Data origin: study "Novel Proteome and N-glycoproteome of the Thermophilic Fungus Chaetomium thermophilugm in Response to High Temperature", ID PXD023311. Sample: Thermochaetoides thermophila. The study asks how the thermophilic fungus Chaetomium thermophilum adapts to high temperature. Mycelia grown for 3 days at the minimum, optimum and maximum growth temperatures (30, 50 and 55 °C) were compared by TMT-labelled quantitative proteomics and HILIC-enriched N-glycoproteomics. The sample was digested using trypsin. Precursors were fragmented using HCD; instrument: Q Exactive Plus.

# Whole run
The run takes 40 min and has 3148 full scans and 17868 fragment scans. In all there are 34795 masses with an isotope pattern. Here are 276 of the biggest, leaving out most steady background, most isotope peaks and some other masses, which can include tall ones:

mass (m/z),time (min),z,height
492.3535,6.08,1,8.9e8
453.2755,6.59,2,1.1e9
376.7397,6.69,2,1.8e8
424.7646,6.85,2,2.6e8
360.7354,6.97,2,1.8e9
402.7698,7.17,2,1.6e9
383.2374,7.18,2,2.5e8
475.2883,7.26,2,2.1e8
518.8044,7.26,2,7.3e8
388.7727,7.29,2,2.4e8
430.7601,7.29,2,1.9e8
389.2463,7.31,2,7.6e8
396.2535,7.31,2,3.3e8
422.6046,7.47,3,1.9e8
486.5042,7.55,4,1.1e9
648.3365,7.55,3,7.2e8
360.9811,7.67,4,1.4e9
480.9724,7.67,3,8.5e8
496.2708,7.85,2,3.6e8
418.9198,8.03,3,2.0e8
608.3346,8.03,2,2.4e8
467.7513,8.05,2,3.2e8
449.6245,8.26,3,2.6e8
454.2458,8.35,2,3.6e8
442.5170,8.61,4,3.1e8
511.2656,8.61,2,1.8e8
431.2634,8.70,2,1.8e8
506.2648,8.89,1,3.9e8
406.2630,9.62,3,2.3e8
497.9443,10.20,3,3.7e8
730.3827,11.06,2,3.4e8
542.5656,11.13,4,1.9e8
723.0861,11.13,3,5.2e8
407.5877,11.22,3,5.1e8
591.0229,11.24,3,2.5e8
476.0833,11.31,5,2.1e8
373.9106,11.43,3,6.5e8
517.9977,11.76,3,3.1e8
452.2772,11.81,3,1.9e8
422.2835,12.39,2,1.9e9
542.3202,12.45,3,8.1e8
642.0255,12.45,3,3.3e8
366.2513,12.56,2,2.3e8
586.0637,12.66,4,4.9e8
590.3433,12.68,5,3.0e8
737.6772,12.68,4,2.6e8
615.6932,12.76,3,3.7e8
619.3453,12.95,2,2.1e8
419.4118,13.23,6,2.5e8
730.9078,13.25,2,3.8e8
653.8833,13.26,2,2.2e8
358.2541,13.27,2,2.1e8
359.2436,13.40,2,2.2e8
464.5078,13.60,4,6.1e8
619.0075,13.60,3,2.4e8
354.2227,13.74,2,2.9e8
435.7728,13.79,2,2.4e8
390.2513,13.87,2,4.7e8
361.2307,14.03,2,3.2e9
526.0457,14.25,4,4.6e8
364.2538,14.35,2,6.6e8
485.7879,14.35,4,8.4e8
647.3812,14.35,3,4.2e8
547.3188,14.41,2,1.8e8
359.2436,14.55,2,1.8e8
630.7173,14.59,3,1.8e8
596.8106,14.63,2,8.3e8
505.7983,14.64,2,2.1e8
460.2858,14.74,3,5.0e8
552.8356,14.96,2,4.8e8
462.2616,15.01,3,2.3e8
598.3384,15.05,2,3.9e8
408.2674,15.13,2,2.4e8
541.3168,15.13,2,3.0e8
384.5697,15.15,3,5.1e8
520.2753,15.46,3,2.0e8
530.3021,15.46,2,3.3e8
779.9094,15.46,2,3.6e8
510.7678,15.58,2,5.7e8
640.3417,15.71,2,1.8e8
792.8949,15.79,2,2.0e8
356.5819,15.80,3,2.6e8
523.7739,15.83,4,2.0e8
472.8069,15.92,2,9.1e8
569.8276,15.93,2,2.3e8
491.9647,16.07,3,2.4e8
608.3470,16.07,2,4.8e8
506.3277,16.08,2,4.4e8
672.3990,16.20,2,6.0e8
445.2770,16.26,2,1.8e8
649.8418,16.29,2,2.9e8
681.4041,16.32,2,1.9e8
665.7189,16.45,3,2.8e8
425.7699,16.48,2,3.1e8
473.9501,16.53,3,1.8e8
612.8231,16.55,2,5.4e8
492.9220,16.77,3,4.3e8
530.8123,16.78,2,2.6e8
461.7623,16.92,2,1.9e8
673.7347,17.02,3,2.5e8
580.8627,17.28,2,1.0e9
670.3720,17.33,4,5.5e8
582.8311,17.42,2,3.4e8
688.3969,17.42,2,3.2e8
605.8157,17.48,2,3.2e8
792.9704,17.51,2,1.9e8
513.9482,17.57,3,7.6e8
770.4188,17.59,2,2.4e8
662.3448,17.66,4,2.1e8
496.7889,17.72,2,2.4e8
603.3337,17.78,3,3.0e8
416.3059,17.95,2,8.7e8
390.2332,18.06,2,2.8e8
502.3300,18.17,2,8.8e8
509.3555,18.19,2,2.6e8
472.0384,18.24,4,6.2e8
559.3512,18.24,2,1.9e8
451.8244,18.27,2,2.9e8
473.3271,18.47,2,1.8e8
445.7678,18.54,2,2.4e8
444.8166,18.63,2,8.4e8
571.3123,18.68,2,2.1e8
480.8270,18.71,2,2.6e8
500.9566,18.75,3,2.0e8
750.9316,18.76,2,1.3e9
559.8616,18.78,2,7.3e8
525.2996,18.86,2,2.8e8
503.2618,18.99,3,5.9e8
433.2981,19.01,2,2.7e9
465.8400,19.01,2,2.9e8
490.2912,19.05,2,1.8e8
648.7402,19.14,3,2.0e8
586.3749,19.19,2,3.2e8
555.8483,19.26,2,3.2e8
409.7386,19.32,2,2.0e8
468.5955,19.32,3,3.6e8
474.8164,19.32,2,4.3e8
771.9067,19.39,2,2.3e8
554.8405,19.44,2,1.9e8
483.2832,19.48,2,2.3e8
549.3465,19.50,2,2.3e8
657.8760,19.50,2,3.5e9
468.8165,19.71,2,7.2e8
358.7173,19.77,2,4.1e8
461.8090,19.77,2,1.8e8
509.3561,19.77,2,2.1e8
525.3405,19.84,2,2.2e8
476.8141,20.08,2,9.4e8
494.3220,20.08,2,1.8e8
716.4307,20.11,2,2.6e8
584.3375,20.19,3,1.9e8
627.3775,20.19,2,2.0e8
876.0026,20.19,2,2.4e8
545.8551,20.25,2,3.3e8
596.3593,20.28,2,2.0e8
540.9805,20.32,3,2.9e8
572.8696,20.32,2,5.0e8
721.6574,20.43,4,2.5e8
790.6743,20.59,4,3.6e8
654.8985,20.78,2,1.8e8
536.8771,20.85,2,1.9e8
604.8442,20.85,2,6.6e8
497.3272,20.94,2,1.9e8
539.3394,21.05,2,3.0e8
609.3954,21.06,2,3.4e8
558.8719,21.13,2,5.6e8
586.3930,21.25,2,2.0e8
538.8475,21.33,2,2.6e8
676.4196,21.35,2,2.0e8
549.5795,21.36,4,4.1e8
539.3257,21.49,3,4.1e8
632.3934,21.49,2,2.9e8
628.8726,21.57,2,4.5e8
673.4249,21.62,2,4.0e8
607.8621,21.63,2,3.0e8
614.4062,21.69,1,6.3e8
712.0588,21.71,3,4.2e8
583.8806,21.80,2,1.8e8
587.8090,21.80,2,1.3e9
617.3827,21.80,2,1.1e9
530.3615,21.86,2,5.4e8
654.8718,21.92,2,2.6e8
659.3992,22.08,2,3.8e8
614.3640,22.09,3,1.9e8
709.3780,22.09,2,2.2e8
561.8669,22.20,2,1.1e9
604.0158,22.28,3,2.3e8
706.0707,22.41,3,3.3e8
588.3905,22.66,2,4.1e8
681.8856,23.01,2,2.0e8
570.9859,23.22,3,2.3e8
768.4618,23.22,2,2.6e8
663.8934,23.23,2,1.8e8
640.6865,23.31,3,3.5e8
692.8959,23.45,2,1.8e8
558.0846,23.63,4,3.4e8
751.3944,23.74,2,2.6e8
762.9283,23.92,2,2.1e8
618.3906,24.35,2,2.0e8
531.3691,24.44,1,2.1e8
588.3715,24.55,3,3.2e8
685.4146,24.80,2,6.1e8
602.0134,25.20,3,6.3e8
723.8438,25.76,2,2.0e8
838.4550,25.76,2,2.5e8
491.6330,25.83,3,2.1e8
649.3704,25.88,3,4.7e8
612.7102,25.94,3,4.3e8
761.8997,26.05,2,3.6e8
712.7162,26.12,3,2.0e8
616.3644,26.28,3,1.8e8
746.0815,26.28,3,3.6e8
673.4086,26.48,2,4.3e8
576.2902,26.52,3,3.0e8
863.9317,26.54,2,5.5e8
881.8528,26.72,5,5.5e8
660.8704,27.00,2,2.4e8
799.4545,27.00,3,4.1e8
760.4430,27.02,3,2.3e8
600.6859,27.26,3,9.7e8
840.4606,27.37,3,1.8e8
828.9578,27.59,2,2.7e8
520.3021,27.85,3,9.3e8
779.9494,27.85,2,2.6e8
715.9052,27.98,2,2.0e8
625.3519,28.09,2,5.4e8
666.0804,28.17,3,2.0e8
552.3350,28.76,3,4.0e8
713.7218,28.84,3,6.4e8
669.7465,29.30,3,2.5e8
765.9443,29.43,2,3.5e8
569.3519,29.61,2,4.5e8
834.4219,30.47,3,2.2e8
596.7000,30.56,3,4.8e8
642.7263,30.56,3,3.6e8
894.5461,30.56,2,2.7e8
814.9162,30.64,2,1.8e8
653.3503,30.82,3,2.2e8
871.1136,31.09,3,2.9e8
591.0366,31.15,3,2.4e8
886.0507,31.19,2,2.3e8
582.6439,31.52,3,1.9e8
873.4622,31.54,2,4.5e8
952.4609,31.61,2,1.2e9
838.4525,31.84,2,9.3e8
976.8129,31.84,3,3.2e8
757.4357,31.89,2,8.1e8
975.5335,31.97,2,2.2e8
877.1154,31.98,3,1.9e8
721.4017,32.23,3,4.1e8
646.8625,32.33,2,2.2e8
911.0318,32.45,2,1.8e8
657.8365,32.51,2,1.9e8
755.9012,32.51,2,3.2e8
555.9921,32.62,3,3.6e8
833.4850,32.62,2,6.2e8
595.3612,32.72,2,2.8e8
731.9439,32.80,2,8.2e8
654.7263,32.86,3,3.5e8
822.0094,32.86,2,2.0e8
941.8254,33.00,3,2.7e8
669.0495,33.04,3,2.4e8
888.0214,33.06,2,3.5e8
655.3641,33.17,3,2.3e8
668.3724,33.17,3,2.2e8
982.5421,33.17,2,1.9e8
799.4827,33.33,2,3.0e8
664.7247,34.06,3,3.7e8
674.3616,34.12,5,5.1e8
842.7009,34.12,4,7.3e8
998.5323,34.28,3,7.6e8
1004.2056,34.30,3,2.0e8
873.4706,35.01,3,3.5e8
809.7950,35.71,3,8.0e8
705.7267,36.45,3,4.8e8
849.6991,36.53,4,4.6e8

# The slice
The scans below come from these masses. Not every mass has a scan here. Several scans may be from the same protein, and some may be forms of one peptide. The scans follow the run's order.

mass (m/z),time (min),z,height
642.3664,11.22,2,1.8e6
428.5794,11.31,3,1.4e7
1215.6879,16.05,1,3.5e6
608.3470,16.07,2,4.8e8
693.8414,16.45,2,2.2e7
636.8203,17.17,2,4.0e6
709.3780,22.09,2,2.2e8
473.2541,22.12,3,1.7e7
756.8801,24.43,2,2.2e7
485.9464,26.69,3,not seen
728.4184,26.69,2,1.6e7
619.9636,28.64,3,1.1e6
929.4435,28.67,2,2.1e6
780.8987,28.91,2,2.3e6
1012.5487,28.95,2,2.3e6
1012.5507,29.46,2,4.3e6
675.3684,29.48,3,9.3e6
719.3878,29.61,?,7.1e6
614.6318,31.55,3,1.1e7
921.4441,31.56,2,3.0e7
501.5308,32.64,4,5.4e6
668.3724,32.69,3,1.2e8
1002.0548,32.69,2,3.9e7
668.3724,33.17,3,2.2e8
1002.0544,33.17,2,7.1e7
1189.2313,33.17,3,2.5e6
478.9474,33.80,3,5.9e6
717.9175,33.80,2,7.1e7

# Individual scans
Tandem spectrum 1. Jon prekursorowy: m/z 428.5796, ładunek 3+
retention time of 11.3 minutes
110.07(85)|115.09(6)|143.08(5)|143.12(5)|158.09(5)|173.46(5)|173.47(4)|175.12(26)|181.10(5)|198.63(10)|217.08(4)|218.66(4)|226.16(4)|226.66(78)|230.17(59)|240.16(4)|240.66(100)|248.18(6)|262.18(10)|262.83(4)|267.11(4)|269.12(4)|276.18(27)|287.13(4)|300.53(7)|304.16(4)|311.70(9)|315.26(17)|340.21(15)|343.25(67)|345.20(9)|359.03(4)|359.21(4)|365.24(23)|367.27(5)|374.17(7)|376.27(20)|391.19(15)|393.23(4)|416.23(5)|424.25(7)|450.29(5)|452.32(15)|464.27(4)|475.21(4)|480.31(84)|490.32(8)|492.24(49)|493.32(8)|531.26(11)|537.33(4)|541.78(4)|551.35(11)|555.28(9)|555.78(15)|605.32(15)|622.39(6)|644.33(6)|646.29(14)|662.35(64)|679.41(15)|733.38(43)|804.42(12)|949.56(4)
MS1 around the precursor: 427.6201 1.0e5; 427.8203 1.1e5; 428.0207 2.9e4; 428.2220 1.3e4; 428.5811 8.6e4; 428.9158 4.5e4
Proposed peptides:
1) [+229.1629]-LHAAGLTSER (99%)
Protein: Actin-related protein 4 (CTHT_0055020, G0SBW4, Chaetomium thermophilum)
Peak annotations: 175.12 y1, 304.16 y2, 391.19 y3, 492.24 y4, 605.32 y5, 662.35 y6, 733.38 y7, 804.42 y8, 343.25 b1, 480.31 b2, 240.66 b2++, 551.35 b3, 276.18 b3++, 622.39 b4, 311.70 b4++, 679.41 b5, 340.21 b5++, 158.09 y1-NH3, 287.13 y2-NH3, 374.17 y3-NH3, 475.21 y4-NH3, 644.33 y6-H2O, 315.26 a1, 452.32 a2, 115.09 internal AA-CO, 143.08 internal AA, 217.08 internal SE, 110.07 imm H, 230.17 intact tag

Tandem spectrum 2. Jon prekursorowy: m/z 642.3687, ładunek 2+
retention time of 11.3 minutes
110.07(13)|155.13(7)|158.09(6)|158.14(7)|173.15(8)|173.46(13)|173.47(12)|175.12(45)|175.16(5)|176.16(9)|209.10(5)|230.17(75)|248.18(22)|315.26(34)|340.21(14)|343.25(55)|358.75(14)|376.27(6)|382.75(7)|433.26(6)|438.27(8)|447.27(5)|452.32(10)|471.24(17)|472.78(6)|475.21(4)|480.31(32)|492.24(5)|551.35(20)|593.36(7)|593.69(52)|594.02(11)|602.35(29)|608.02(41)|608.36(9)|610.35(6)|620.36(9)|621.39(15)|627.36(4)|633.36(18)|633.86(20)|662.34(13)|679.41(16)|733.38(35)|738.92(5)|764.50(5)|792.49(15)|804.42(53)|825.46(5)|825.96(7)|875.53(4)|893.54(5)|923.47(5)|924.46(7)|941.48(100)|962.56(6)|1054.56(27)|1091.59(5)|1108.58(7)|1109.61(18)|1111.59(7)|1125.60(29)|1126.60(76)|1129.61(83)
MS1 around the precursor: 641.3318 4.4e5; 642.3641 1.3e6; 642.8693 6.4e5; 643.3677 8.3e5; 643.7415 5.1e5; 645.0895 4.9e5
Same neutral mass as scan 1, at another charge and at about the same time. The peaks in common include that scan's b3, b5, b5++, y1, y4, y6, y7 and y8.
Proposed peptides:
1) [+229.1629]-LHAAGLTSER (99%)
Protein: Actin-related protein 4 (CTHT_0055020, G0SBW4, Chaetomium thermophilum)
Peak annotations: 175.12 y1, 492.24 y4, 662.34 y6, 733.38 y7, 804.42 y8, 941.48 y9, 471.24 y9++, 343.25 b1, 480.31 b2, 551.35 b3, 679.41 b5, 340.21 b5++, 792.49 b6, 893.54 b7, 447.27 b7++, 1109.61 b9, 158.09 y1-NH3, 475.21 y4-NH3, 923.47 y9-H2O, 924.46 y9-NH3, 875.53 b7-H2O, 438.27 b7-H2O++, 962.56 b8-H2O, 315.26 a1, 452.32 a2, 764.50 a6, 633.36 parent-H2O++, 633.86 parent-NH3++, 209.10 internal HA, 110.07 imm H, 230.17 intact tag

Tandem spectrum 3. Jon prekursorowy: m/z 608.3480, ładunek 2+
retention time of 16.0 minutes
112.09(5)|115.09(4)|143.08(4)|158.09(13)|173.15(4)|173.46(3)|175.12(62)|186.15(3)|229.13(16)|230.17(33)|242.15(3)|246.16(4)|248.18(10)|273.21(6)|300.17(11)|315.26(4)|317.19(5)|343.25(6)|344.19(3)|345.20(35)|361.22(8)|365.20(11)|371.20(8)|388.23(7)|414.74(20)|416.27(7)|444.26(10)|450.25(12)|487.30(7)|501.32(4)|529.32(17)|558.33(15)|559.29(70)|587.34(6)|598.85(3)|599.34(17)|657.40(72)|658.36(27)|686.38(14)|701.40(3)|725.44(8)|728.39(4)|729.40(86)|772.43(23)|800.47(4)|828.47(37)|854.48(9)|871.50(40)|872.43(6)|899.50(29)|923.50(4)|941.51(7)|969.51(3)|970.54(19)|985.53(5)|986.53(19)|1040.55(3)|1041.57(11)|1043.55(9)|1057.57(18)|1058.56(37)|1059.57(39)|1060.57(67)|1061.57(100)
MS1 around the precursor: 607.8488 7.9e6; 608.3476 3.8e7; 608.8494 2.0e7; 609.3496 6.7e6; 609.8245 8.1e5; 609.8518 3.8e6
Proposed peptides:
1) [+229.1629]-DVDVAVAAAR (99%)
Protein: aldehyde dehydrogenase (NAD(+)) (CTHT_0006570, G0RYG1, Chaetomium thermophilum)
Peak annotations: 175.12 y1, 246.16 y2, 317.19 y3, 388.23 y4, 487.30 y5, 558.33 y6, 657.40 y7, 772.43 y8, 871.50 y9, 345.20 b1, 444.26 b2, 559.29 b3, 658.36 b4, 729.40 b5, 828.47 b6, 899.50 b7, 970.54 b8, 1041.57 b9, 158.09 y1-NH3, 229.13 y2-NH3, 300.17 y3-NH3, 371.20 y4-NH3, 416.27 a2, 701.40 a5, 800.47 a6, 599.34 parent-H2O++, 115.09 internal AA-CO, 143.08 internal AA, 242.15 internal AVA, 112.09 imm R-NH3, 230.17 intact tag

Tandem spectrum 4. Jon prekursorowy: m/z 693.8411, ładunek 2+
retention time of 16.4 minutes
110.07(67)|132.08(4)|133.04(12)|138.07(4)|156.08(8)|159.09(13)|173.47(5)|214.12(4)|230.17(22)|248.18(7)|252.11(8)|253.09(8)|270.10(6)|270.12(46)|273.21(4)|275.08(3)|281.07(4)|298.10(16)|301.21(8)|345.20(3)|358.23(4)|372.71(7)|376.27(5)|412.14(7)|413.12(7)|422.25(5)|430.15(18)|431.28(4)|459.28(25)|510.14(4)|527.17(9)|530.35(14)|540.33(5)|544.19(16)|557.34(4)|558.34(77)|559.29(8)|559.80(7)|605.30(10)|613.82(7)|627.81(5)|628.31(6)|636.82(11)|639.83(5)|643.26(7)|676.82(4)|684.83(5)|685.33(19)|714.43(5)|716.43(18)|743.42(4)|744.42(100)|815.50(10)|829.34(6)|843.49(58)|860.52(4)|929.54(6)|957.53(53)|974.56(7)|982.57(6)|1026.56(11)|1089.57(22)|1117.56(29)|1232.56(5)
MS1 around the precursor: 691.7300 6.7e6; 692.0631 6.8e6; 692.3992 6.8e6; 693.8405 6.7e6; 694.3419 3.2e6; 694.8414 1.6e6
Proposed peptides:
1) [+229.1629]-AGTVWVNC[+57.0215]HN (99%)
Protein: aldehyde dehydrogenase (NAD(+)) (CTHT_0006570, G0RYG1, Chaetomium thermophilum)
Peak annotations: 270.12 y2, 430.15 y3, 544.19 y4, 643.26 y5, 829.34 y6, 301.21 b1, 358.23 b2, 459.28 b3, 558.34 b4, 744.42 b5, 843.49 b6, 957.53 b7, 1117.56 b8, 627.81 b9++, 252.11 y2-H2O, 253.09 y2-NH3, 412.14 y3-H2O, 413.12 y3-NH3, 527.17 y4-NH3, 540.33 b4-H2O, 273.21 a1, 431.28 a3, 530.35 a4, 716.43 a5, 815.50 a6, 929.54 a7, 1089.57 a8, 684.83 parent-H2O++, 685.33 parent-NH3++, 214.12 internal VN, 270.10 internal C[+57.0215]H-CO, 275.08 internal NC[+57.0215], 298.10 internal C[+57.0215]H, 110.07 imm H, 133.04 imm C(cam), 159.09 imm W, 230.17 intact tag, 628.31 b9++ isotope

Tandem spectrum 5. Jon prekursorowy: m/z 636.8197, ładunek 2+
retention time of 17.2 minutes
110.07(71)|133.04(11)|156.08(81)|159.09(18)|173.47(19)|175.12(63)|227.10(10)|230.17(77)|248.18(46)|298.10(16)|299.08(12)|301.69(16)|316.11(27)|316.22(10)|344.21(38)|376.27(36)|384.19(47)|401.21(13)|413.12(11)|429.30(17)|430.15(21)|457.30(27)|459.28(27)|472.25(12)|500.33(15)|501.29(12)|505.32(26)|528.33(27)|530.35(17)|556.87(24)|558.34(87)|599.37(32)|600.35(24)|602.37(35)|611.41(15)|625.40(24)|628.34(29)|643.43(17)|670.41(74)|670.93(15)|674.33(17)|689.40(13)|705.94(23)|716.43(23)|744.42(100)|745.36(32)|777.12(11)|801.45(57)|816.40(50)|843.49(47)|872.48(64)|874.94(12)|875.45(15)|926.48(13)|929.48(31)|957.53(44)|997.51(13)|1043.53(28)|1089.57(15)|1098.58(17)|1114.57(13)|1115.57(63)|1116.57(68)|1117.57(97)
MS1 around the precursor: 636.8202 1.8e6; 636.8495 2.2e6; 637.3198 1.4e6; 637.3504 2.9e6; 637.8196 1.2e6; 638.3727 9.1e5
Compared with scan 4, the neutral mass is about 114.04 Da lighter. The peaks in common include that scan's b3, b4, b5, b6, b7 and b8. Moved by the same mass: that scan's y2 to 156.08 (y1 here), y3 to 316.11 (y2 here), y4 to 430.15 (y3 here).
Proposed peptides:
1) [+229.1629]-AGTVWVNC[+57.0215]H (99%)
Protein: aldehyde dehydrogenase (NAD(+)) (CTHT_0006570, G0RYG1, Chaetomium thermophilum)
Peak annotations: 156.08 y1, 316.11 y2, 430.15 y3, 459.28 b3, 558.34 b4, 744.42 b5, 843.49 b6, 957.53 b7, 1117.57 b8, 298.10 y2-H2O, 413.12 y3-NH3, 530.35 a4, 716.43 a5, 1089.57 a8, 110.07 imm H, 133.04 imm C(cam), 159.09 imm W, 230.17 intact tag

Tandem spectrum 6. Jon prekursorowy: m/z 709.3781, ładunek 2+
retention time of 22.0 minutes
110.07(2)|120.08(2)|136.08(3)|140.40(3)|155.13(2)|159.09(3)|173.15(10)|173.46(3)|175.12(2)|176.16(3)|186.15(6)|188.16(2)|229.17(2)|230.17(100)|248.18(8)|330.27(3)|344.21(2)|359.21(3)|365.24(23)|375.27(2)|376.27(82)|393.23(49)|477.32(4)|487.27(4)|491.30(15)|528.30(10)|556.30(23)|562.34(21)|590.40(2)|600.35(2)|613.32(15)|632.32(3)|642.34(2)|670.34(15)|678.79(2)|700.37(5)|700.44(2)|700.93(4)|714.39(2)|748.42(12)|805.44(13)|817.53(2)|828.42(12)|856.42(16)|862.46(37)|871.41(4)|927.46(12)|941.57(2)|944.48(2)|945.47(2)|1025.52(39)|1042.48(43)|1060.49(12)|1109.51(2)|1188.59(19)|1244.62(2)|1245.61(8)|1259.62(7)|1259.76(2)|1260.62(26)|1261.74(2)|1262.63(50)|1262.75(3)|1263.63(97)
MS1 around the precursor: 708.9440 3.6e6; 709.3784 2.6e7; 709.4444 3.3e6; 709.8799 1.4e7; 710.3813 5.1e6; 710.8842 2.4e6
Proposed peptides:
1) [+229.1629]-YYGGWADK[+229.1629] (99%)
Protein: aldehyde dehydrogenase (NAD(+)) (CTHT_0006570, G0RYG1, Chaetomium thermophilum)
Peak annotations: 376.27 y1, 491.30 y2, 562.34 y3, 748.42 y4, 805.44 y5, 862.46 y6, 1025.52 y7, 393.23 b1, 556.30 b2, 613.32 b3, 670.34 b4, 856.42 b5, 927.46 b6, 1042.48 b7, 365.24 a1, 528.30 a2, 642.34 a4, 828.42 a5, 700.37 parent-H2O++, 136.08 imm Y, 159.09 imm W, 230.17 intact tag

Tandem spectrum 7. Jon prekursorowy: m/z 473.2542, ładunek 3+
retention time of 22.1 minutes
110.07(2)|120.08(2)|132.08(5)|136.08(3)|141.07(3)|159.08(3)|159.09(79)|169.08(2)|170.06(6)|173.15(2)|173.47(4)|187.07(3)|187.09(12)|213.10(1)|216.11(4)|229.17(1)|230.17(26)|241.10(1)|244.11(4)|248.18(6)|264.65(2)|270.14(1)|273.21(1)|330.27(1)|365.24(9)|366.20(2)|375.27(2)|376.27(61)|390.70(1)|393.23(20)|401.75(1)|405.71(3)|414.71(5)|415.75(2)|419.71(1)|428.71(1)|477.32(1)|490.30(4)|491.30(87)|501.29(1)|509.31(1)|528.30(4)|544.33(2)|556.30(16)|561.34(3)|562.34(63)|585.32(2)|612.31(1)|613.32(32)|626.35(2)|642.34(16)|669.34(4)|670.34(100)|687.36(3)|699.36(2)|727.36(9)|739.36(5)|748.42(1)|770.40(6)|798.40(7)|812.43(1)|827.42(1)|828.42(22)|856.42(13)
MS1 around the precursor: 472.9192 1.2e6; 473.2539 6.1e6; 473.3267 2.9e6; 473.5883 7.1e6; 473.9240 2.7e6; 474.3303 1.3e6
The same neutral mass as scan 6, at another charge and at about the same time. Recurring here: that scan's b2, b3, b4, b5, y1, y2, y3 and y4.
Proposed peptides:
1) [+229.1629]-YYGGWADK[+229.1629] (99%)
Protein: aldehyde dehydrogenase (NAD(+)) (CTHT_0006570, G0RYG1, Chaetomium thermophilum)
Peak annotations: 376.27 y1, 491.30 y2, 562.34 y3, 748.42 y4, 393.23 b1, 556.30 b2, 613.32 b3, 670.34 b4, 856.42 b5, 544.33 y3-H2O, 366.20 y4-NH3++, 365.24 a1, 528.30 a2, 585.32 a3, 642.34 a4, 828.42 a5, 159.08 internal AD-CO, 187.07 internal AD, 216.11 internal GW-CO, 244.11 internal GW, 136.08 imm Y, 159.09 imm W, 230.17 intact tag

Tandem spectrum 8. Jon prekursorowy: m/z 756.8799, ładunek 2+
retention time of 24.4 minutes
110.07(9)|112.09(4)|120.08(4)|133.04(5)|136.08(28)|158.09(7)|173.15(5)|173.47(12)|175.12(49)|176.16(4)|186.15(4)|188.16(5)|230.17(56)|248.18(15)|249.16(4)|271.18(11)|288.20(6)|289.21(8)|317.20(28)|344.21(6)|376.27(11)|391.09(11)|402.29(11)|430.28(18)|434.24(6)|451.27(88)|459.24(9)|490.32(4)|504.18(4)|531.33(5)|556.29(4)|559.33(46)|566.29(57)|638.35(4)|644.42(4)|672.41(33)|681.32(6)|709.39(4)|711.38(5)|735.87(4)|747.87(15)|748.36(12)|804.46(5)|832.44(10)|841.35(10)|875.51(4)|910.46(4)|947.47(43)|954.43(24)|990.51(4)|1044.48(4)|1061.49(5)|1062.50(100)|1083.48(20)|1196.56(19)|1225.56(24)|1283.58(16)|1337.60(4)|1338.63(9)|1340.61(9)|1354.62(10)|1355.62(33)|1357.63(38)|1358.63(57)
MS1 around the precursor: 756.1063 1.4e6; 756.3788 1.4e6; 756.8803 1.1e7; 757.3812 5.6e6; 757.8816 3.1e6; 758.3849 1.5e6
Proposed peptides:
1) [+229.1629]-SIELC[+57.0215]DDYLR (99%)
Protein: ER membrane protein complex subunit 2 (CTHT_0066700, G0SGK9, Chaetomium thermophilum)
Peak annotations: 175.12 y1, 288.20 y2, 451.27 y3, 566.29 y4, 681.32 y5, 841.35 y6, 954.43 y7, 1083.48 y8, 1196.56 y9, 317.20 b1, 430.28 b2, 559.33 b3, 672.41 b4, 832.44 b5, 947.47 b6, 1062.50 b7, 1225.56 b8, 1338.63 b9, 158.09 y1-NH3, 271.18 y2-NH3, 434.24 y3-NH3, 1044.48 b7-H2O, 289.21 a1, 402.29 a2, 531.33 a3, 644.42 a4, 747.87 parent-H2O++, 748.36 parent-NH3++, 391.09 internal C[+57.0215]DD, 504.18 internal LC[+57.0215]DD, 112.09 imm R-NH3, 133.04 imm C(cam), 136.08 imm Y, 230.17 intact tag

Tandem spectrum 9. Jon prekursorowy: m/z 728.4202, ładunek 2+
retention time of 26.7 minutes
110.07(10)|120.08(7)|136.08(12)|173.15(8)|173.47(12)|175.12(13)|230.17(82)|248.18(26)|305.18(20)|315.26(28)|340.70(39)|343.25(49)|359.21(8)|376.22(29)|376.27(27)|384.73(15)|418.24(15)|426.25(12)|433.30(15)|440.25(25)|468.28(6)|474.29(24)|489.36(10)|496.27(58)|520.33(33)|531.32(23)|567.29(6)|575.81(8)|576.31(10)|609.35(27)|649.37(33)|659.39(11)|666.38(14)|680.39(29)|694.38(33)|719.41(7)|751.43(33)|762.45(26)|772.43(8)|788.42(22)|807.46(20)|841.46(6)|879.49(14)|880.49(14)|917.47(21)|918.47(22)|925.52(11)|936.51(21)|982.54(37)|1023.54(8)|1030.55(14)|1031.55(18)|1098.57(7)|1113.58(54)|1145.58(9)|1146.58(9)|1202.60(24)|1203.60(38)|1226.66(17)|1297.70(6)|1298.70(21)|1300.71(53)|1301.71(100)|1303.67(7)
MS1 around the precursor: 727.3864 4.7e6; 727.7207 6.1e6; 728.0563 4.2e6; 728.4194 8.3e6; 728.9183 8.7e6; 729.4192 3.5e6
Proposed peptides:
1) [+229.1629]-IMGYIESGK[+229.1629] (90%)
Protein: aldehyde dehydrogenase (NAD(+)) (CTHT_0006570, G0RYG1, Chaetomium thermophilum)
Peak annotations: 376.27 y1, 433.30 y2, 520.33 y3, 649.37 y4, 762.45 y5, 925.52 y6, 982.54 y7, 1113.58 y8, 343.25 b1, 474.29 b2, 531.32 b3, 694.38 b4, 807.46 b5, 936.51 b6, 1023.54 b7, 315.26 a1, 666.38 a4, 719.41 parent-H2O++, 136.08 imm Y, 230.17 intact tag

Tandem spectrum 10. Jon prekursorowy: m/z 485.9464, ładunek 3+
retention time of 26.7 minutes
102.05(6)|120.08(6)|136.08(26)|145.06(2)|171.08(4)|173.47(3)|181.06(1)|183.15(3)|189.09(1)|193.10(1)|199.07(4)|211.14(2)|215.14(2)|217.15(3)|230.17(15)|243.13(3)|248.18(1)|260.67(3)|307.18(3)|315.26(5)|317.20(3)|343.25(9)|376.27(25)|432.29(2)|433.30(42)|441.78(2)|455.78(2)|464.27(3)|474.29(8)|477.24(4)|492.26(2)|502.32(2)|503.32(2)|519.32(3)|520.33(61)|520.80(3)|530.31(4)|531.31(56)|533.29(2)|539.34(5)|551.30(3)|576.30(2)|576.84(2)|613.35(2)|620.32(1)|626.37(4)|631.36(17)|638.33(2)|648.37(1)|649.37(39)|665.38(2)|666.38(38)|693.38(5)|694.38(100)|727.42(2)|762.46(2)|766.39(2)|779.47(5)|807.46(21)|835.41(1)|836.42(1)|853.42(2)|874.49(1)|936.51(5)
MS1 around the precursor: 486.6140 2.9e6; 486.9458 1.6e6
Same neutral mass as scan 9, in a different charge state and at about the same time. The peaks in common include scan 9's b4, b5, b6, y1, y2, y3, y4 and y5.
Proposed peptides:
1) [+229.1629]-IMGYIESGK[+229.1629] (99%)
Protein: aldehyde dehydrogenase (NAD(+)) (CTHT_0006570, G0RYG1, Chaetomium thermophilum)
Peak annotations: 376.27 y1, 433.30 y2, 217.15 y2++, 520.33 y3, 260.67 y3++, 649.37 y4, 762.46 y5, 343.25 b1, 474.29 b2, 531.31 b3, 694.38 b4, 807.46 b5, 936.51 b6, 502.32 y3-H2O, 631.36 y4-H2O, 315.26 a1, 503.32 a3, 666.38 a4, 779.47 a5, 145.06 internal SG, 215.14 internal IE-CO, 243.13 internal IE, 102.05 imm E, 136.08 imm Y, 230.17 intact tag

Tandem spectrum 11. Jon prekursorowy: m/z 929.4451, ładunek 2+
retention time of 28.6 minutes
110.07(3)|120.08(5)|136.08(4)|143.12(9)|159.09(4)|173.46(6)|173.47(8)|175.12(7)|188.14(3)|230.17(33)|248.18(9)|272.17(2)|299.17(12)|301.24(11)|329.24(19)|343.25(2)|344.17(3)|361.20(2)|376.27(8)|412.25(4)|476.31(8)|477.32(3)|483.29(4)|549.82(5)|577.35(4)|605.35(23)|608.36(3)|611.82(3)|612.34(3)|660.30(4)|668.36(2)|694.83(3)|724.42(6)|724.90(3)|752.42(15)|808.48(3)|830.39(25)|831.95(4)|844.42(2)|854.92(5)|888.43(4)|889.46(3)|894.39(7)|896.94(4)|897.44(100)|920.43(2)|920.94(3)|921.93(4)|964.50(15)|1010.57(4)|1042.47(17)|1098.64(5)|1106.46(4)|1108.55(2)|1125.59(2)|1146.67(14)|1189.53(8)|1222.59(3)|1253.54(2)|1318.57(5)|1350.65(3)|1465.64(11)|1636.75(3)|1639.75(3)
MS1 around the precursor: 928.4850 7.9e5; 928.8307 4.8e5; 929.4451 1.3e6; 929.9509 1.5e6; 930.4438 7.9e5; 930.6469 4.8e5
Proposed peptides:
1) [+229.1629]-VFEFPDGSNQM[+15.9949]WR (99%)
Protein: Actin-related protein 4 (CTHT_0055020, G0SBW4, Chaetomium thermophilum)
Peak annotations: 175.12 y1, 361.20 y2, 894.39 y7, 1106.46 y9, 1253.54 y10, 329.24 b1, 476.31 b2, 605.35 b3, 752.42 b4, 964.50 b6, 1108.55 b8, 1222.59 b9, 1350.65 b10, 344.17 y2-NH3, 830.39 y7-CH4SO, 1042.47 y9-CH4SO, 1189.53 y10-CH4SO, 1318.57 y11-CH4SO, 1465.64 y12-CH4SO, 301.24 a1, 577.35 a3, 724.42 a4, 897.44 parent-CH4SO++, 920.43 parent-H2O++, 120.08 imm F, 159.09 imm W, 230.17 intact tag, 920.94 parent-H2O++ isotope

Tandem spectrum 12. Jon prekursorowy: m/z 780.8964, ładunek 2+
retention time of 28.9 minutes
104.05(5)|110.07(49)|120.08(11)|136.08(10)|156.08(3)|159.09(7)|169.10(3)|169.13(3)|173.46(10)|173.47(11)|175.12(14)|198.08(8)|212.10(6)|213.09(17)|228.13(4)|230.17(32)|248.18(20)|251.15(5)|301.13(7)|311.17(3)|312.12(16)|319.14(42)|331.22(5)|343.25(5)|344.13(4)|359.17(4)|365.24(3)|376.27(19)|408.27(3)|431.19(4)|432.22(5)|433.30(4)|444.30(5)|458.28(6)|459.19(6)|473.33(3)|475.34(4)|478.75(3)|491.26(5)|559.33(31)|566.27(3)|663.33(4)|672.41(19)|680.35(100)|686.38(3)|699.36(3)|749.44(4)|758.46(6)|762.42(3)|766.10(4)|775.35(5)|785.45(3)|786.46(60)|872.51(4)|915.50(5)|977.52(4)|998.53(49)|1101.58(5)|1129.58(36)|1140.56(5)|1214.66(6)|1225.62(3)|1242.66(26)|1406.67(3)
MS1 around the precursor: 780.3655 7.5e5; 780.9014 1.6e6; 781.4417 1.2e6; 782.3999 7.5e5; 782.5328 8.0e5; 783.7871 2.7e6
Proposed peptides:
1) [+229.1629]-TIDINPDMLHY (99%)
Protein: aldehyde dehydrogenase (NAD(+)) (CTHT_0006570, G0RYG1, Chaetomium thermophilum)
Peak annotations: 319.14 y2, 432.22 y3, 775.35 y6, 331.22 b1, 444.30 b2, 559.33 b3, 672.41 b4, 786.46 b5, 998.53 b7, 1129.58 b8, 1242.66 b9, 301.13 y2-H2O, 1225.62 b9-NH3, 758.46 a5, 1101.58 a8, 1214.66 a9, 212.10 internal NP, 213.09 internal PD, 228.13 internal IN, 251.15 internal LH, 344.13 internal PDM, 104.05 imm M, 110.07 imm H, 136.08 imm Y, 230.17 intact tag

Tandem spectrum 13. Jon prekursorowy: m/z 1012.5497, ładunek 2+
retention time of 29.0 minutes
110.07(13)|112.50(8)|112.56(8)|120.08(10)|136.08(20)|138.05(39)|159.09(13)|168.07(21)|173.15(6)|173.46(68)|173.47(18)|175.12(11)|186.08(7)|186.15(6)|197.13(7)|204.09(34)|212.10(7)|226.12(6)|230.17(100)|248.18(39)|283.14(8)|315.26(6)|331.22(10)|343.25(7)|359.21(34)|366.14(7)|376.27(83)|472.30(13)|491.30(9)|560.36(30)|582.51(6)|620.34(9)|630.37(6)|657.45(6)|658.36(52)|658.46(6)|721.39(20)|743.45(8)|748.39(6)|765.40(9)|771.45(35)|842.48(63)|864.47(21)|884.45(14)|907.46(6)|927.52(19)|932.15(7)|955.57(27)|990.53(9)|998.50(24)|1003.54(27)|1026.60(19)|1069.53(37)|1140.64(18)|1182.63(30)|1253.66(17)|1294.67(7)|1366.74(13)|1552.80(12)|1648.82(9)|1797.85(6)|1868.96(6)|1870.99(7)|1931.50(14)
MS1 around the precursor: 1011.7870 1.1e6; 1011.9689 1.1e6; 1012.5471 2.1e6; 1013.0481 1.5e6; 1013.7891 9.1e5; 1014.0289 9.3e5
Proposed peptides:
1) [+229.1629]-ELGELALANYTEN[+0.9840]K[+229.1629] (99%)
Protein: aldehyde dehydrogenase (NAD(+)) (CTHT_0006570, G0RYG1, Chaetomium thermophilum)
Peak annotations: 376.27 y1, 491.30 y2, 620.34 y3, 721.39 y4, 884.45 y5, 998.50 y6, 1069.53 y7, 1182.63 y8, 1253.66 y9, 1366.74 y10, 748.39 y11++, 1552.80 y12, 359.21 b1, 472.30 b2, 658.36 b4, 771.45 b5, 842.48 b6, 955.57 b7, 1026.60 b8, 1140.64 b9, 1648.82 b13, 331.22 a1, 630.37 a4, 743.45 a5, 1003.54 parent-H2O++, 136.08 imm Y, 230.17 intact tag

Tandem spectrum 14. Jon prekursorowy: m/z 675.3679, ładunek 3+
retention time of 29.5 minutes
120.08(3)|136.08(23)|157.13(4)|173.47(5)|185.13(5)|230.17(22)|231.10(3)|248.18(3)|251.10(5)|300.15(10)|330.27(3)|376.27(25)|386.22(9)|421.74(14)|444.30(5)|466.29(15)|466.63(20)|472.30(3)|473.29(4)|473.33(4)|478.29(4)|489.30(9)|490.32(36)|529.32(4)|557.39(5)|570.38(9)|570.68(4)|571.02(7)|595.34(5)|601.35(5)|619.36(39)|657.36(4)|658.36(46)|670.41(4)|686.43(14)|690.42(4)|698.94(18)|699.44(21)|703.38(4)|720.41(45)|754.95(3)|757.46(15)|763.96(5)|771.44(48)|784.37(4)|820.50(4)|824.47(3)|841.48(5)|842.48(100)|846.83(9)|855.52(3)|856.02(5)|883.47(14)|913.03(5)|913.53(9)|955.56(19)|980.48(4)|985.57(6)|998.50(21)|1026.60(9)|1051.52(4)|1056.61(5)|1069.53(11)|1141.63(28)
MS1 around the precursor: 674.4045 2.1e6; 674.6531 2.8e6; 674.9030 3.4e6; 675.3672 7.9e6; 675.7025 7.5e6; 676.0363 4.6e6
The same neutral mass as scan 13, at another charge. A modification may sit on another residue here, which would move the fragments between the two sites. Recurring here: that scan's b4, b5, b6, b7, b8, y1, y6 and y7.
Proposed peptides:
1) [+229.1629]-ELGELALAN[+0.9840]YTENK[+229.1629] (99%)
Protein: aldehyde dehydrogenase (NAD(+)) (CTHT_0006570, G0RYG1, Chaetomium thermophilum)
Peak annotations: 376.27 y1, 490.32 y2, 619.36 y3, 720.41 y4, 883.47 y5, 998.50 y6, 1069.53 y7, 472.30 b2, 529.32 b3, 658.36 b4, 771.44 b5, 842.48 b6, 955.56 b7, 1026.60 b8, 1141.63 b9, 473.29 y2-NH3, 601.35 y3-H2O, 703.38 y4-NH3, 980.48 y6-H2O, 1051.52 y7-H2O, 824.47 b6-H2O, 444.30 a2, 157.13 internal LA-CO, 185.13 internal LA, 231.10 internal TE, 300.15 internal LGE, 136.08 imm Y, 230.17 intact tag

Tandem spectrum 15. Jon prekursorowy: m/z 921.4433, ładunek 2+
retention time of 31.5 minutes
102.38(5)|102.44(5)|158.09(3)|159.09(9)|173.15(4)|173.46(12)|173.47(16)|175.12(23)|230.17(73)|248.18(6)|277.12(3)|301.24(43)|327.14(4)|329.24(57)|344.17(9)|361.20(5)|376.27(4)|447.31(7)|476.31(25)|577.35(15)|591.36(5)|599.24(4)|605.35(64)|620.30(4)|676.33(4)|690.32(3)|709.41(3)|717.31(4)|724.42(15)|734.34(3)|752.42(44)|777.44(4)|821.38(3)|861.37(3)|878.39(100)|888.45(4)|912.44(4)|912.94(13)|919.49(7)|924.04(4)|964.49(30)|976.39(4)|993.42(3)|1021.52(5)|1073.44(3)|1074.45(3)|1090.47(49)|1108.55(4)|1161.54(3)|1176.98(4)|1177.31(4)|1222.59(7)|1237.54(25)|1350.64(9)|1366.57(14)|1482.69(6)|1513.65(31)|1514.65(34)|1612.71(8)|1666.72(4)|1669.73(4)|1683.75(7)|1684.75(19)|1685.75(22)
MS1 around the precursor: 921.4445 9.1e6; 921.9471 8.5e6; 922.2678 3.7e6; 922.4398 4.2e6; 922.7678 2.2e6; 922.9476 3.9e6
Relative to scan 11, this peptide measures about 16.00 Da lighter. Shared peaks include scan 11's b3, b4, b6, b8, b9, b10, y1 and y2. Moved by the same mass: scan 11's y7 to 878.39, y9 to 1090.47, y10 to 1237.54.
Proposed peptides:
1) [+229.1629]-VFEFPDGSNQMWR (99%)
Protein: Actin-related protein 4 (CTHT_0055020, G0SBW4, Chaetomium thermophilum)
Peak annotations: 175.12 y1, 361.20 y2, 620.30 y4, 734.34 y5, 821.38 y6, 878.39 y7, 993.42 y8, 1090.47 y9, 1237.54 y10, 1366.57 y11, 1513.65 y12, 329.24 b1, 476.31 b2, 605.35 b3, 752.42 b4, 964.49 b6, 1021.52 b7, 1108.55 b8, 1222.59 b9, 1350.64 b10, 158.09 y1-NH3, 344.17 y2-NH3, 717.31 y5-NH3, 861.37 y7-NH3, 976.39 y8-NH3, 1073.44 y9-NH3, 301.24 a1, 577.35 a3, 724.42 a4, 912.44 parent-H2O++, 912.94 parent-NH3++, 277.12 internal FE, 599.24 internal PDGSNQ, 159.09 imm W, 230.17 intact tag, 1074.45 y9-NH3 isotope, 1514.65 y12 isotope

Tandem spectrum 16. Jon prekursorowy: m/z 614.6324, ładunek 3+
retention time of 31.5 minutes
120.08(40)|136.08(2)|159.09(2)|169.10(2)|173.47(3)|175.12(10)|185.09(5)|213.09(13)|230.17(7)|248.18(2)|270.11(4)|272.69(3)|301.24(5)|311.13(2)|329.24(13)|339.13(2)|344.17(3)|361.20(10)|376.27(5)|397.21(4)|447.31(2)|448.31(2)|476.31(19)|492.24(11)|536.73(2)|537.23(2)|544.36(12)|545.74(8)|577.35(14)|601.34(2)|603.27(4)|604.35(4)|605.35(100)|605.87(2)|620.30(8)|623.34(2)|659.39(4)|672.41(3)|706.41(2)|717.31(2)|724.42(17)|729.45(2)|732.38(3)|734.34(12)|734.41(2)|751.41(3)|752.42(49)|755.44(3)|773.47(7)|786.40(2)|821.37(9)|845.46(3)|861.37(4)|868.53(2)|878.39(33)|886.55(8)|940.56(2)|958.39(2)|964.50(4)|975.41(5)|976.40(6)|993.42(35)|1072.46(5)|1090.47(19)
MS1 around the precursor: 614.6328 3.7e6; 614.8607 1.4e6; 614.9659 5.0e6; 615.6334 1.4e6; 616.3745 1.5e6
Same neutral mass as scan 15, at another charge and at about the same time. Recurring here: scan 15's y1, y2, y4, y5, y6, y7, y8 and y9.
Proposed peptides:
1) [+229.1629]-VFEFPDGSNQMWR (99%)
Protein: Actin-related protein 4 (CTHT_0055020, G0SBW4, Chaetomium thermophilum)
Peak annotations: 175.12 y1, 361.20 y2, 492.24 y3, 620.30 y4, 734.34 y5, 821.37 y6, 878.39 y7, 993.42 y8, 1090.47 y9, 545.74 y9++, 329.24 b1, 476.31 b2, 605.35 b3, 752.42 b4, 964.50 b6, 344.17 y2-NH3, 603.27 y4-NH3, 717.31 y5-NH3, 861.37 y7-NH3, 975.41 y8-H2O, 976.40 y8-NH3, 1072.46 y9-H2O, 536.73 y9-H2O++, 734.41 b4-H2O, 301.24 a1, 448.31 a2, 577.35 a3, 724.42 a4, 185.09 internal PD-CO, 213.09 internal PD, 270.11 internal PDG, 120.08 imm F, 159.09 imm W, 230.17 intact tag, 537.23 y9-H2O++ isotope

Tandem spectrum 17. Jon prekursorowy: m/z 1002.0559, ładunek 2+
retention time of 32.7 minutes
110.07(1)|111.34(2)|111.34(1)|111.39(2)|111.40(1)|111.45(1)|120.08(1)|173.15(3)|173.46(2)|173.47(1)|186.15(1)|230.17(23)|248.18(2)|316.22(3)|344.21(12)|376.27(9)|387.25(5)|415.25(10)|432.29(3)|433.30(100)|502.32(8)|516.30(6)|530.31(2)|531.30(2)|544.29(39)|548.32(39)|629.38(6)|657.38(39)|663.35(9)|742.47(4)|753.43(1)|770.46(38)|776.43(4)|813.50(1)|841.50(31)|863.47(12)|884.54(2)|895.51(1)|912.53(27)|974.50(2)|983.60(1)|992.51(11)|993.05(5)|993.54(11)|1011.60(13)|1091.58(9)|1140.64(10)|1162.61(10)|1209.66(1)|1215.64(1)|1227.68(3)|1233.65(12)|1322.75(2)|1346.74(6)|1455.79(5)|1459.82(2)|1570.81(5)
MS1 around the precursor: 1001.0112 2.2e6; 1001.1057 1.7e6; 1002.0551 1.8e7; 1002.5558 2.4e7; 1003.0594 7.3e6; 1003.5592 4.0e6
Proposed peptides:
1) [+229.1629]-NAELLAAVESLDN[+0.9840]GK[+229.1629] (99%)
Protein: aldehyde dehydrogenase (NAD(+)) (CTHT_0006570, G0RYG1, Chaetomium thermophilum)
Peak annotations: 376.27 y1, 433.30 y2, 548.32 y3, 663.35 y4, 776.43 y5, 863.47 y6, 992.51 y7, 1091.58 y8, 1162.61 y9, 1233.65 y10, 1346.74 y11, 1459.82 y12, 344.21 b1, 415.25 b2, 544.29 b3, 657.38 b4, 770.46 b5, 841.50 b6, 912.53 b7, 1011.60 b8, 1140.64 b9, 1227.68 b10, 1455.79 b12, 1570.81 b13, 530.31 y3-H2O, 531.30 y3-NH3, 974.50 y7-H2O, 1215.64 y10-H2O, 753.43 b5-NH3, 895.51 b7-NH3, 1209.66 b10-H2O, 1322.75 b11-H2O, 316.22 a1, 387.25 a2, 516.30 a3, 629.38 a4, 742.47 a5, 813.50 a6, 884.54 a7, 983.60 a8, 993.05 parent-H2O++, 993.54 parent-NH3++, 230.17 intact tag

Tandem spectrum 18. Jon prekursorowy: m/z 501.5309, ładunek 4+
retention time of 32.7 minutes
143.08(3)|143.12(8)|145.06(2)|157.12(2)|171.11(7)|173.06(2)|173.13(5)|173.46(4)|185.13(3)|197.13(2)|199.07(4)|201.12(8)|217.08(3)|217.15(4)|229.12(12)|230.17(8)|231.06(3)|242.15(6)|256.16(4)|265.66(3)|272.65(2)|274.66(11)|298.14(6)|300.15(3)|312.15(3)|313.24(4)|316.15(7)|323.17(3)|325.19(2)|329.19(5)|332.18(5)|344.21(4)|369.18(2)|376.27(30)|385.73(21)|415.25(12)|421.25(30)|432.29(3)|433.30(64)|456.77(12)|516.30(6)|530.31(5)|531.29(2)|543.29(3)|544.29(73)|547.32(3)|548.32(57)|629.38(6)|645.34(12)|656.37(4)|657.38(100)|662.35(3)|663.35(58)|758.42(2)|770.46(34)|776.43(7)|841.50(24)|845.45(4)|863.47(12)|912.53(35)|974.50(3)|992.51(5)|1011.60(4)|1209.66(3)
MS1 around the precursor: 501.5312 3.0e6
The same neutral mass as scan 17, at another charge and at about the same time. Recurring here: scan 17's b8, y1, y2, y3, y4, y5, y6 and y7.
Proposed peptides:
1) [+229.1629]-NAELLAAVESLDN[+0.9840]GK[+229.1629] (99%)
Protein: aldehyde dehydrogenase (NAD(+)) (CTHT_0006570, G0RYG1, Chaetomium thermophilum)
Peak annotations: 376.27 y1, 433.30 y2, 217.15 y2++, 548.32 y3, 274.66 y3++, 663.35 y4, 332.18 y4++, 776.43 y5, 863.47 y6, 992.51 y7, 344.21 b1, 415.25 b2, 544.29 b3, 657.38 b4, 770.46 b5, 841.50 b6, 912.53 b7, 1011.60 b8, 530.31 y3-H2O, 531.29 y3-NH3, 645.34 y4-H2O, 323.17 y4-H2O++, 758.42 y5-H2O, 845.45 y6-H2O, 974.50 y7-H2O, 1209.66 b10-H2O, 516.30 a3, 629.38 a4, 143.08 internal AA, 143.12 internal AV-CO, 145.06 internal N[+0.9840]G-CO, 171.11 internal AV, 173.06 internal N[+0.9840]G, 173.13 internal SL-CO, 185.13 internal LA, 199.07 internal ES-H2O, 201.12 internal SL, 217.08 internal ES, 229.12 internal VE, 231.06 internal DN[+0.9840], 242.15 internal AAV, 256.16 internal LAA, 298.14 internal VES-H2O, 300.15 internal AVE, 316.15 internal VES, 230.17 intact tag

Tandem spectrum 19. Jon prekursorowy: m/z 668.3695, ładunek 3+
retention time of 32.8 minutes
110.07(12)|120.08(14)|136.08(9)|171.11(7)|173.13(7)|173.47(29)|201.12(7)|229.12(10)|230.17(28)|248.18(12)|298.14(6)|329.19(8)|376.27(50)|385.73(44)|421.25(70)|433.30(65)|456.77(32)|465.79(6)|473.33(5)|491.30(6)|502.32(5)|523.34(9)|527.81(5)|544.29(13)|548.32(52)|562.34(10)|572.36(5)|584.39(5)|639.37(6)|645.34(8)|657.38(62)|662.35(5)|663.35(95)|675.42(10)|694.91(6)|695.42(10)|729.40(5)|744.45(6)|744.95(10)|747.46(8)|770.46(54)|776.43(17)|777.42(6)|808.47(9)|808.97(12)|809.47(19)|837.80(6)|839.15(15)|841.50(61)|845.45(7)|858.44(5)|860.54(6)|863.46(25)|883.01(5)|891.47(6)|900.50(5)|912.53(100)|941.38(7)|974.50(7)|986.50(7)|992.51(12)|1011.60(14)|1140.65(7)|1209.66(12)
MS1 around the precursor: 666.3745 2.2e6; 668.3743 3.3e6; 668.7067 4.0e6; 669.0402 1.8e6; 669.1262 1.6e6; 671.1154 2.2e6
The same neutral mass as scan 18, in a different charge state and at about the same time. Shared peaks include that scan's b8, y1, y2, y3, y4, y5, y6 and y7.
Proposed peptides:
1) [+229.1629]-NAELLAAVESLDN[+0.9840]GK[+229.1629] (99%)
Protein: aldehyde dehydrogenase (NAD(+)) (CTHT_0006570, G0RYG1, Chaetomium thermophilum)
Peak annotations: 376.27 y1, 433.30 y2, 548.32 y3, 663.35 y4, 776.43 y5, 863.46 y6, 992.51 y7, 544.29 b3, 657.38 b4, 770.46 b5, 841.50 b6, 912.53 b7, 1011.60 b8, 1140.65 b9, 645.34 y4-H2O, 845.45 y6-H2O, 974.50 y7-H2O, 1209.66 b10-H2O, 171.11 internal AV, 173.13 internal SL-CO, 201.12 internal SL, 229.12 internal VE, 230.17 intact tag

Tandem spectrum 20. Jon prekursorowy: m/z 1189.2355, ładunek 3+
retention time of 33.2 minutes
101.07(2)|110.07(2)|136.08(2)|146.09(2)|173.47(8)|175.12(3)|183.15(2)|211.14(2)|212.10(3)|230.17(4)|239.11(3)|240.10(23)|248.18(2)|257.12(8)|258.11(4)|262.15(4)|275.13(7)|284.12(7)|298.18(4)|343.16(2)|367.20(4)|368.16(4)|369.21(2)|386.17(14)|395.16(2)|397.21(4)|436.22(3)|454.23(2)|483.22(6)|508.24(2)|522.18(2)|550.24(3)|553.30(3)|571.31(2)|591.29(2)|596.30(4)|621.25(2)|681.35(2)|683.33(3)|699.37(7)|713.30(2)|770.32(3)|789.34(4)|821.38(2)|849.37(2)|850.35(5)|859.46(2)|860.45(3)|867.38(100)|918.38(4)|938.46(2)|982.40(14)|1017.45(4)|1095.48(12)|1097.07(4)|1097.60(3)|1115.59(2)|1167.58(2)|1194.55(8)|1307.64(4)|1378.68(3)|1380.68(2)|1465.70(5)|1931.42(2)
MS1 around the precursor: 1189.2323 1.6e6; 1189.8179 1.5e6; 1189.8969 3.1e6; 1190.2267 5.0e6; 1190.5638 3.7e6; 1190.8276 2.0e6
Proposed peptides:
1) [+42.0106]-SQQPLSSSVQPADIYGGDEVSALVLDPGYC[+57.0215]NTR (90%)
Protein: Actin-related protein 4 (CTHT_0055020, G0SBW4, Chaetomium thermophilum)
Peak annotations: 175.12 y1, 550.24 y4, 713.30 y5, 770.32 y6, 867.38 y7, 982.40 y8, 1095.48 y9, 1194.55 y10, 1307.64 y11, 1378.68 y12, 1465.70 y13, 258.11 b2, 386.17 b3, 483.22 b4, 596.30 b5, 683.33 b6, 849.37 y7-H2O, 850.35 y7-NH3, 240.10 b2-H2O, 368.16 b3-H2O, 938.46 b9-H2O, 183.15 internal PL-CO, 211.14 internal PL, 257.12 internal QQ, 284.12 internal PAD, 298.18 internal PLS, 397.21 internal PADI, 571.31 internal PLSSSV, 101.07 imm Q, 136.08 imm Y

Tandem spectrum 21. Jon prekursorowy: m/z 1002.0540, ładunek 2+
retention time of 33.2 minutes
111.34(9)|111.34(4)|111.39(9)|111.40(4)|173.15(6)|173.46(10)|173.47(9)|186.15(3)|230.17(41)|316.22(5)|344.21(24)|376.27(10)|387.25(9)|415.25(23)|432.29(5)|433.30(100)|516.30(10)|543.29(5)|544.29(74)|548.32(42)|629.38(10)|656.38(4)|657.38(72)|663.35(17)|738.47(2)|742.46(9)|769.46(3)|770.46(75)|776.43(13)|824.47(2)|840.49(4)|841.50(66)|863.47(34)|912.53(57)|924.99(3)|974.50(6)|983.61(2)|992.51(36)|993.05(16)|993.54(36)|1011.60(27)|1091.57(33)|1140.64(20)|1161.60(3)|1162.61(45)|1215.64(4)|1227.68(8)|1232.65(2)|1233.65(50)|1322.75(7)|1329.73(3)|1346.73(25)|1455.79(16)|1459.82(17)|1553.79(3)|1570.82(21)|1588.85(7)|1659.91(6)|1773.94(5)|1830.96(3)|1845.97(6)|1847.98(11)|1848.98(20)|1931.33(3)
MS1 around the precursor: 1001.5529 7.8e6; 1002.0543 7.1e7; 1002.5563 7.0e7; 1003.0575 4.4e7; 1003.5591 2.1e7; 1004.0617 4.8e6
The same neutral mass as scan 18, at another charge. Shared peaks include that scan's b8, y1, y2, y3, y4, y5, y6 and y7.
Proposed peptides:
1) [+229.1629]-NAELLAAVESLDN[+0.9840]GK[+229.1629] (99%)
Protein: aldehyde dehydrogenase (NAD(+)) (CTHT_0006570, G0RYG1, Chaetomium thermophilum)
Peak annotations: 376.27 y1, 433.30 y2, 548.32 y3, 663.35 y4, 776.43 y5, 863.47 y6, 992.51 y7, 1091.57 y8, 1162.61 y9, 1233.65 y10, 1346.73 y11, 1459.82 y12, 1588.85 y13, 1659.91 y14, 344.21 b1, 415.25 b2, 544.29 b3, 657.38 b4, 770.46 b5, 841.50 b6, 912.53 b7, 1011.60 b8, 1140.64 b9, 1227.68 b10, 1455.79 b12, 1570.82 b13, 974.50 y7-H2O, 1215.64 y10-H2O, 824.47 b6-NH3, 1322.75 b11-H2O, 1553.79 b13-NH3, 316.22 a1, 387.25 a2, 516.30 a3, 629.38 a4, 742.46 a5, 983.61 a8, 993.05 parent-H2O++, 993.54 parent-NH3++, 230.17 intact tag

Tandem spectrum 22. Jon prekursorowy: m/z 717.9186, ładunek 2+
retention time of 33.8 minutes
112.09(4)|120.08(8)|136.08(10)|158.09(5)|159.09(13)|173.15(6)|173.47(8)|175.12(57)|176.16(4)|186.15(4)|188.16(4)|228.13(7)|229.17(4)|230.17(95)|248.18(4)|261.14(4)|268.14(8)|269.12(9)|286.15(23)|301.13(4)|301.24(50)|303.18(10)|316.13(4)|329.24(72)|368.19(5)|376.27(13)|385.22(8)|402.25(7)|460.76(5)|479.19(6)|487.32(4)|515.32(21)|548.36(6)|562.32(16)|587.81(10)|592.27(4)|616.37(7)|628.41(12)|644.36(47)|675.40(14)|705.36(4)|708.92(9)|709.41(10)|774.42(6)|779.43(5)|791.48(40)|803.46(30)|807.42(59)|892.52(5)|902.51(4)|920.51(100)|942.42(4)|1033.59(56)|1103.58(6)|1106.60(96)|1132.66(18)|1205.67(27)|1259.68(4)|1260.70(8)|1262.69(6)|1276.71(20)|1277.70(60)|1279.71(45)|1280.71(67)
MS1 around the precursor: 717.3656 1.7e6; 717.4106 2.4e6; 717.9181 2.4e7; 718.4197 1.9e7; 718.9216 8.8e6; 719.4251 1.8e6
Proposed peptides:
1) [+229.1629]-VWEYLLVQR (99%)
Protein: Actin-related protein 4 (CTHT_0055020, G0SBW4, Chaetomium thermophilum)
Peak annotations: 175.12 y1, 303.18 y2, 402.25 y3, 628.41 y5, 791.48 y6, 1106.60 y8, 329.24 b1, 515.32 b2, 644.36 b3, 807.42 b4, 920.51 b5, 1033.59 b6, 1132.66 b7, 158.09 y1-NH3, 286.15 y2-NH3, 385.22 y3-NH3, 301.24 a1, 487.32 a2, 616.37 a3, 779.43 a4, 892.52 a5, 708.92 parent-H2O++, 709.41 parent-NH3++, 228.13 internal VQ, 316.13 internal WE, 479.19 internal WEY, 592.27 internal WEYL, 112.09 imm R-NH3, 136.08 imm Y, 159.09 imm W, 230.17 intact tag
Likely interfering peptide: [+229.1629]-FGQIQWNALE [z=2] - 261.14 y2, 562.32 b3, 675.40 b4, 803.46 b5, 1103.58 b7

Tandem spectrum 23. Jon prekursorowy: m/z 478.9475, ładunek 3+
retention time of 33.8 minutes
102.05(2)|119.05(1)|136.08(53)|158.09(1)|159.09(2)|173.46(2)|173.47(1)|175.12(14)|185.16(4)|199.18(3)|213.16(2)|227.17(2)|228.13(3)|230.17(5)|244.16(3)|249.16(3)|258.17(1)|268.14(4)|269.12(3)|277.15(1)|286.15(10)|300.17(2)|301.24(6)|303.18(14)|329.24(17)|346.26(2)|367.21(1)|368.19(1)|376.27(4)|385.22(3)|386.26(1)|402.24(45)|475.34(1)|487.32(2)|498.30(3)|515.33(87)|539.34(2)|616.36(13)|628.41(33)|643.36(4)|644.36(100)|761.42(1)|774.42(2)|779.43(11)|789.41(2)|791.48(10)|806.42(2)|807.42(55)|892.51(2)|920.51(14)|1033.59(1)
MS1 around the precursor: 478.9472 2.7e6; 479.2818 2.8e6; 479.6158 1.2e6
The same neutral mass as scan 22, at another charge and at about the same time. Recurring here: scan 22's b4, b5, b6, y1, y2, y3, y5 and y6.
Proposed peptides:
1) [+229.1629]-VWEYLLVQR (99%)
Protein: Actin-related protein 4 (CTHT_0055020, G0SBW4, Chaetomium thermophilum)
Peak annotations: 175.12 y1, 303.18 y2, 402.24 y3, 515.33 y4, 258.17 y4++, 628.41 y5, 791.48 y6, 329.24 b1, 644.36 b3, 807.42 b4, 920.51 b5, 1033.59 b6, 158.09 y1-NH3, 286.15 y2-NH3, 385.22 y3-NH3, 498.30 y4-NH3, 789.41 b4-H2O, 301.24 a1, 487.32 a2, 616.36 a3, 779.43 a4, 892.51 a5, 185.16 internal LV-CO, 199.18 internal LL-CO, 213.16 internal LV, 227.17 internal LL, 228.13 internal VQ, 249.16 internal YL-CO, 277.15 internal YL, 102.05 imm E, 136.08 imm Y, 159.09 imm W, 230.17 intact tag

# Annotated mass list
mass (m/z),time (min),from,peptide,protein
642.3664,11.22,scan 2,[+229.1629]-LHAAGLTSER,Actin-related protein 4 (G0SBW4)
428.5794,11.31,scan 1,[+229.1629]-LHAAGLTSER,Actin-related protein 4 (G0SBW4)
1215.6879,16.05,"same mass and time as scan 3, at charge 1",[+229.1629]-DVDVAVAAAR,aldehyde dehydrogenase (NAD(+)) (G0RYG1)
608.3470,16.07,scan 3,[+229.1629]-DVDVAVAAAR,aldehyde dehydrogenase (NAD(+)) (G0RYG1)
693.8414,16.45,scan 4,[+229.1629]-AGTVWVNC[+57.0215]HN,aldehyde dehydrogenase (NAD(+)) (G0RYG1)
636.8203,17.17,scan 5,[+229.1629]-AGTVWVNC[+57.0215]H,aldehyde dehydrogenase (NAD(+)) (G0RYG1)
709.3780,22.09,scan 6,[+229.1629]-YYGGWADK[+229.1629],aldehyde dehydrogenase (NAD(+)) (G0RYG1)
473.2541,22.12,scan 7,[+229.1629]-YYGGWADK[+229.1629],aldehyde dehydrogenase (NAD(+)) (G0RYG1)
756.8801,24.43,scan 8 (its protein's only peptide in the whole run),[+229.1629]-SIELC[+57.0215]DDYLR,ER membrane protein complex subunit 2 (G0SGK9) (rests on one peptide)
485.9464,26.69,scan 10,[+229.1629]-IMGYIESGK[+229.1629],aldehyde dehydrogenase (NAD(+)) (G0RYG1)
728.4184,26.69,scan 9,[+229.1629]-IMGYIESGK[+229.1629],aldehyde dehydrogenase (NAD(+)) (G0RYG1)
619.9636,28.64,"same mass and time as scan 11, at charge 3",[+229.1629]-VFEFPDGSNQM[+15.9949]WR,Actin-related protein 4 (G0SBW4)
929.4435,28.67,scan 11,[+229.1629]-VFEFPDGSNQM[+15.9949]WR,Actin-related protein 4 (G0SBW4)
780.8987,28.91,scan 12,[+229.1629]-TIDINPDMLHY,aldehyde dehydrogenase (NAD(+)) (G0RYG1)
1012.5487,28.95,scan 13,[+229.1629]-ELGELALANYTEN[+0.9840]K[+229.1629],aldehyde dehydrogenase (NAD(+)) (G0RYG1)
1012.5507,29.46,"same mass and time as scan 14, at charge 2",[+229.1629]-ELGELALAN[+0.9840]YTENK[+229.1629],aldehyde dehydrogenase (NAD(+)) (G0RYG1)
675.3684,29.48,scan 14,[+229.1629]-ELGELALAN[+0.9840]YTENK[+229.1629],aldehyde dehydrogenase (NAD(+)) (G0RYG1)
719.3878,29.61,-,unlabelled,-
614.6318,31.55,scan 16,[+229.1629]-VFEFPDGSNQMWR,Actin-related protein 4 (G0SBW4)
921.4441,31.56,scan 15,[+229.1629]-VFEFPDGSNQMWR,Actin-related protein 4 (G0SBW4)
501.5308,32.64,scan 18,[+229.1629]-NAELLAAVESLDN[+0.9840]GK[+229.1629],aldehyde dehydrogenase (NAD(+)) (G0RYG1)
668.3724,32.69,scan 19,[+229.1629]-NAELLAAVESLDN[+0.9840]GK[+229.1629],aldehyde dehydrogenase (NAD(+)) (G0RYG1)
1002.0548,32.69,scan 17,[+229.1629]-NAELLAAVESLDN[+0.9840]GK[+229.1629],aldehyde dehydrogenase (NAD(+)) (G0RYG1)
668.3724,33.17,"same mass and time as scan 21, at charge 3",[+229.1629]-NAELLAAVESLDN[+0.9840]GK[+229.1629],aldehyde dehydrogenase (NAD(+)) (G0RYG1)
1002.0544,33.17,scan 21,[+229.1629]-NAELLAAVESLDN[+0.9840]GK[+229.1629],aldehyde dehydrogenase (NAD(+)) (G0RYG1)
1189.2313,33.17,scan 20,[+42.0106]-SQQPLSSSVQPADIYGGDEVSALVLDPGYC[+57.0215]NTR,Actin-related protein 4 (G0SBW4)
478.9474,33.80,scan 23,[+229.1629]-VWEYLLVQR,Actin-related protein 4 (G0SBW4)
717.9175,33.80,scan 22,[+229.1629]-VWEYLLVQR,Actin-related protein 4 (G0SBW4)

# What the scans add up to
- Scans 1, 2, 11, 15, 16, 20, 22 and 23: 4 peptides of Actin-related protein 4 (CTHT_0055020, G0SBW4, Chaetomium thermophilum). These scans cover residues 2-34, 92-100, 320-332 and 419-428 of its 468 residues.
- Scans 3, 4, 5, 6, 7, 9, 10, 12, 13, 14, 17, 18, 19 and 21: 8 peptides of aldehyde dehydrogenase (NAD(+)) (CTHT_0006570, G0RYG1, Chaetomium thermophilum). These scans cover residues 151-160, 189-203, 221-228, 233-243, 443-451, 538-547 and 566-579 of its 590 residues.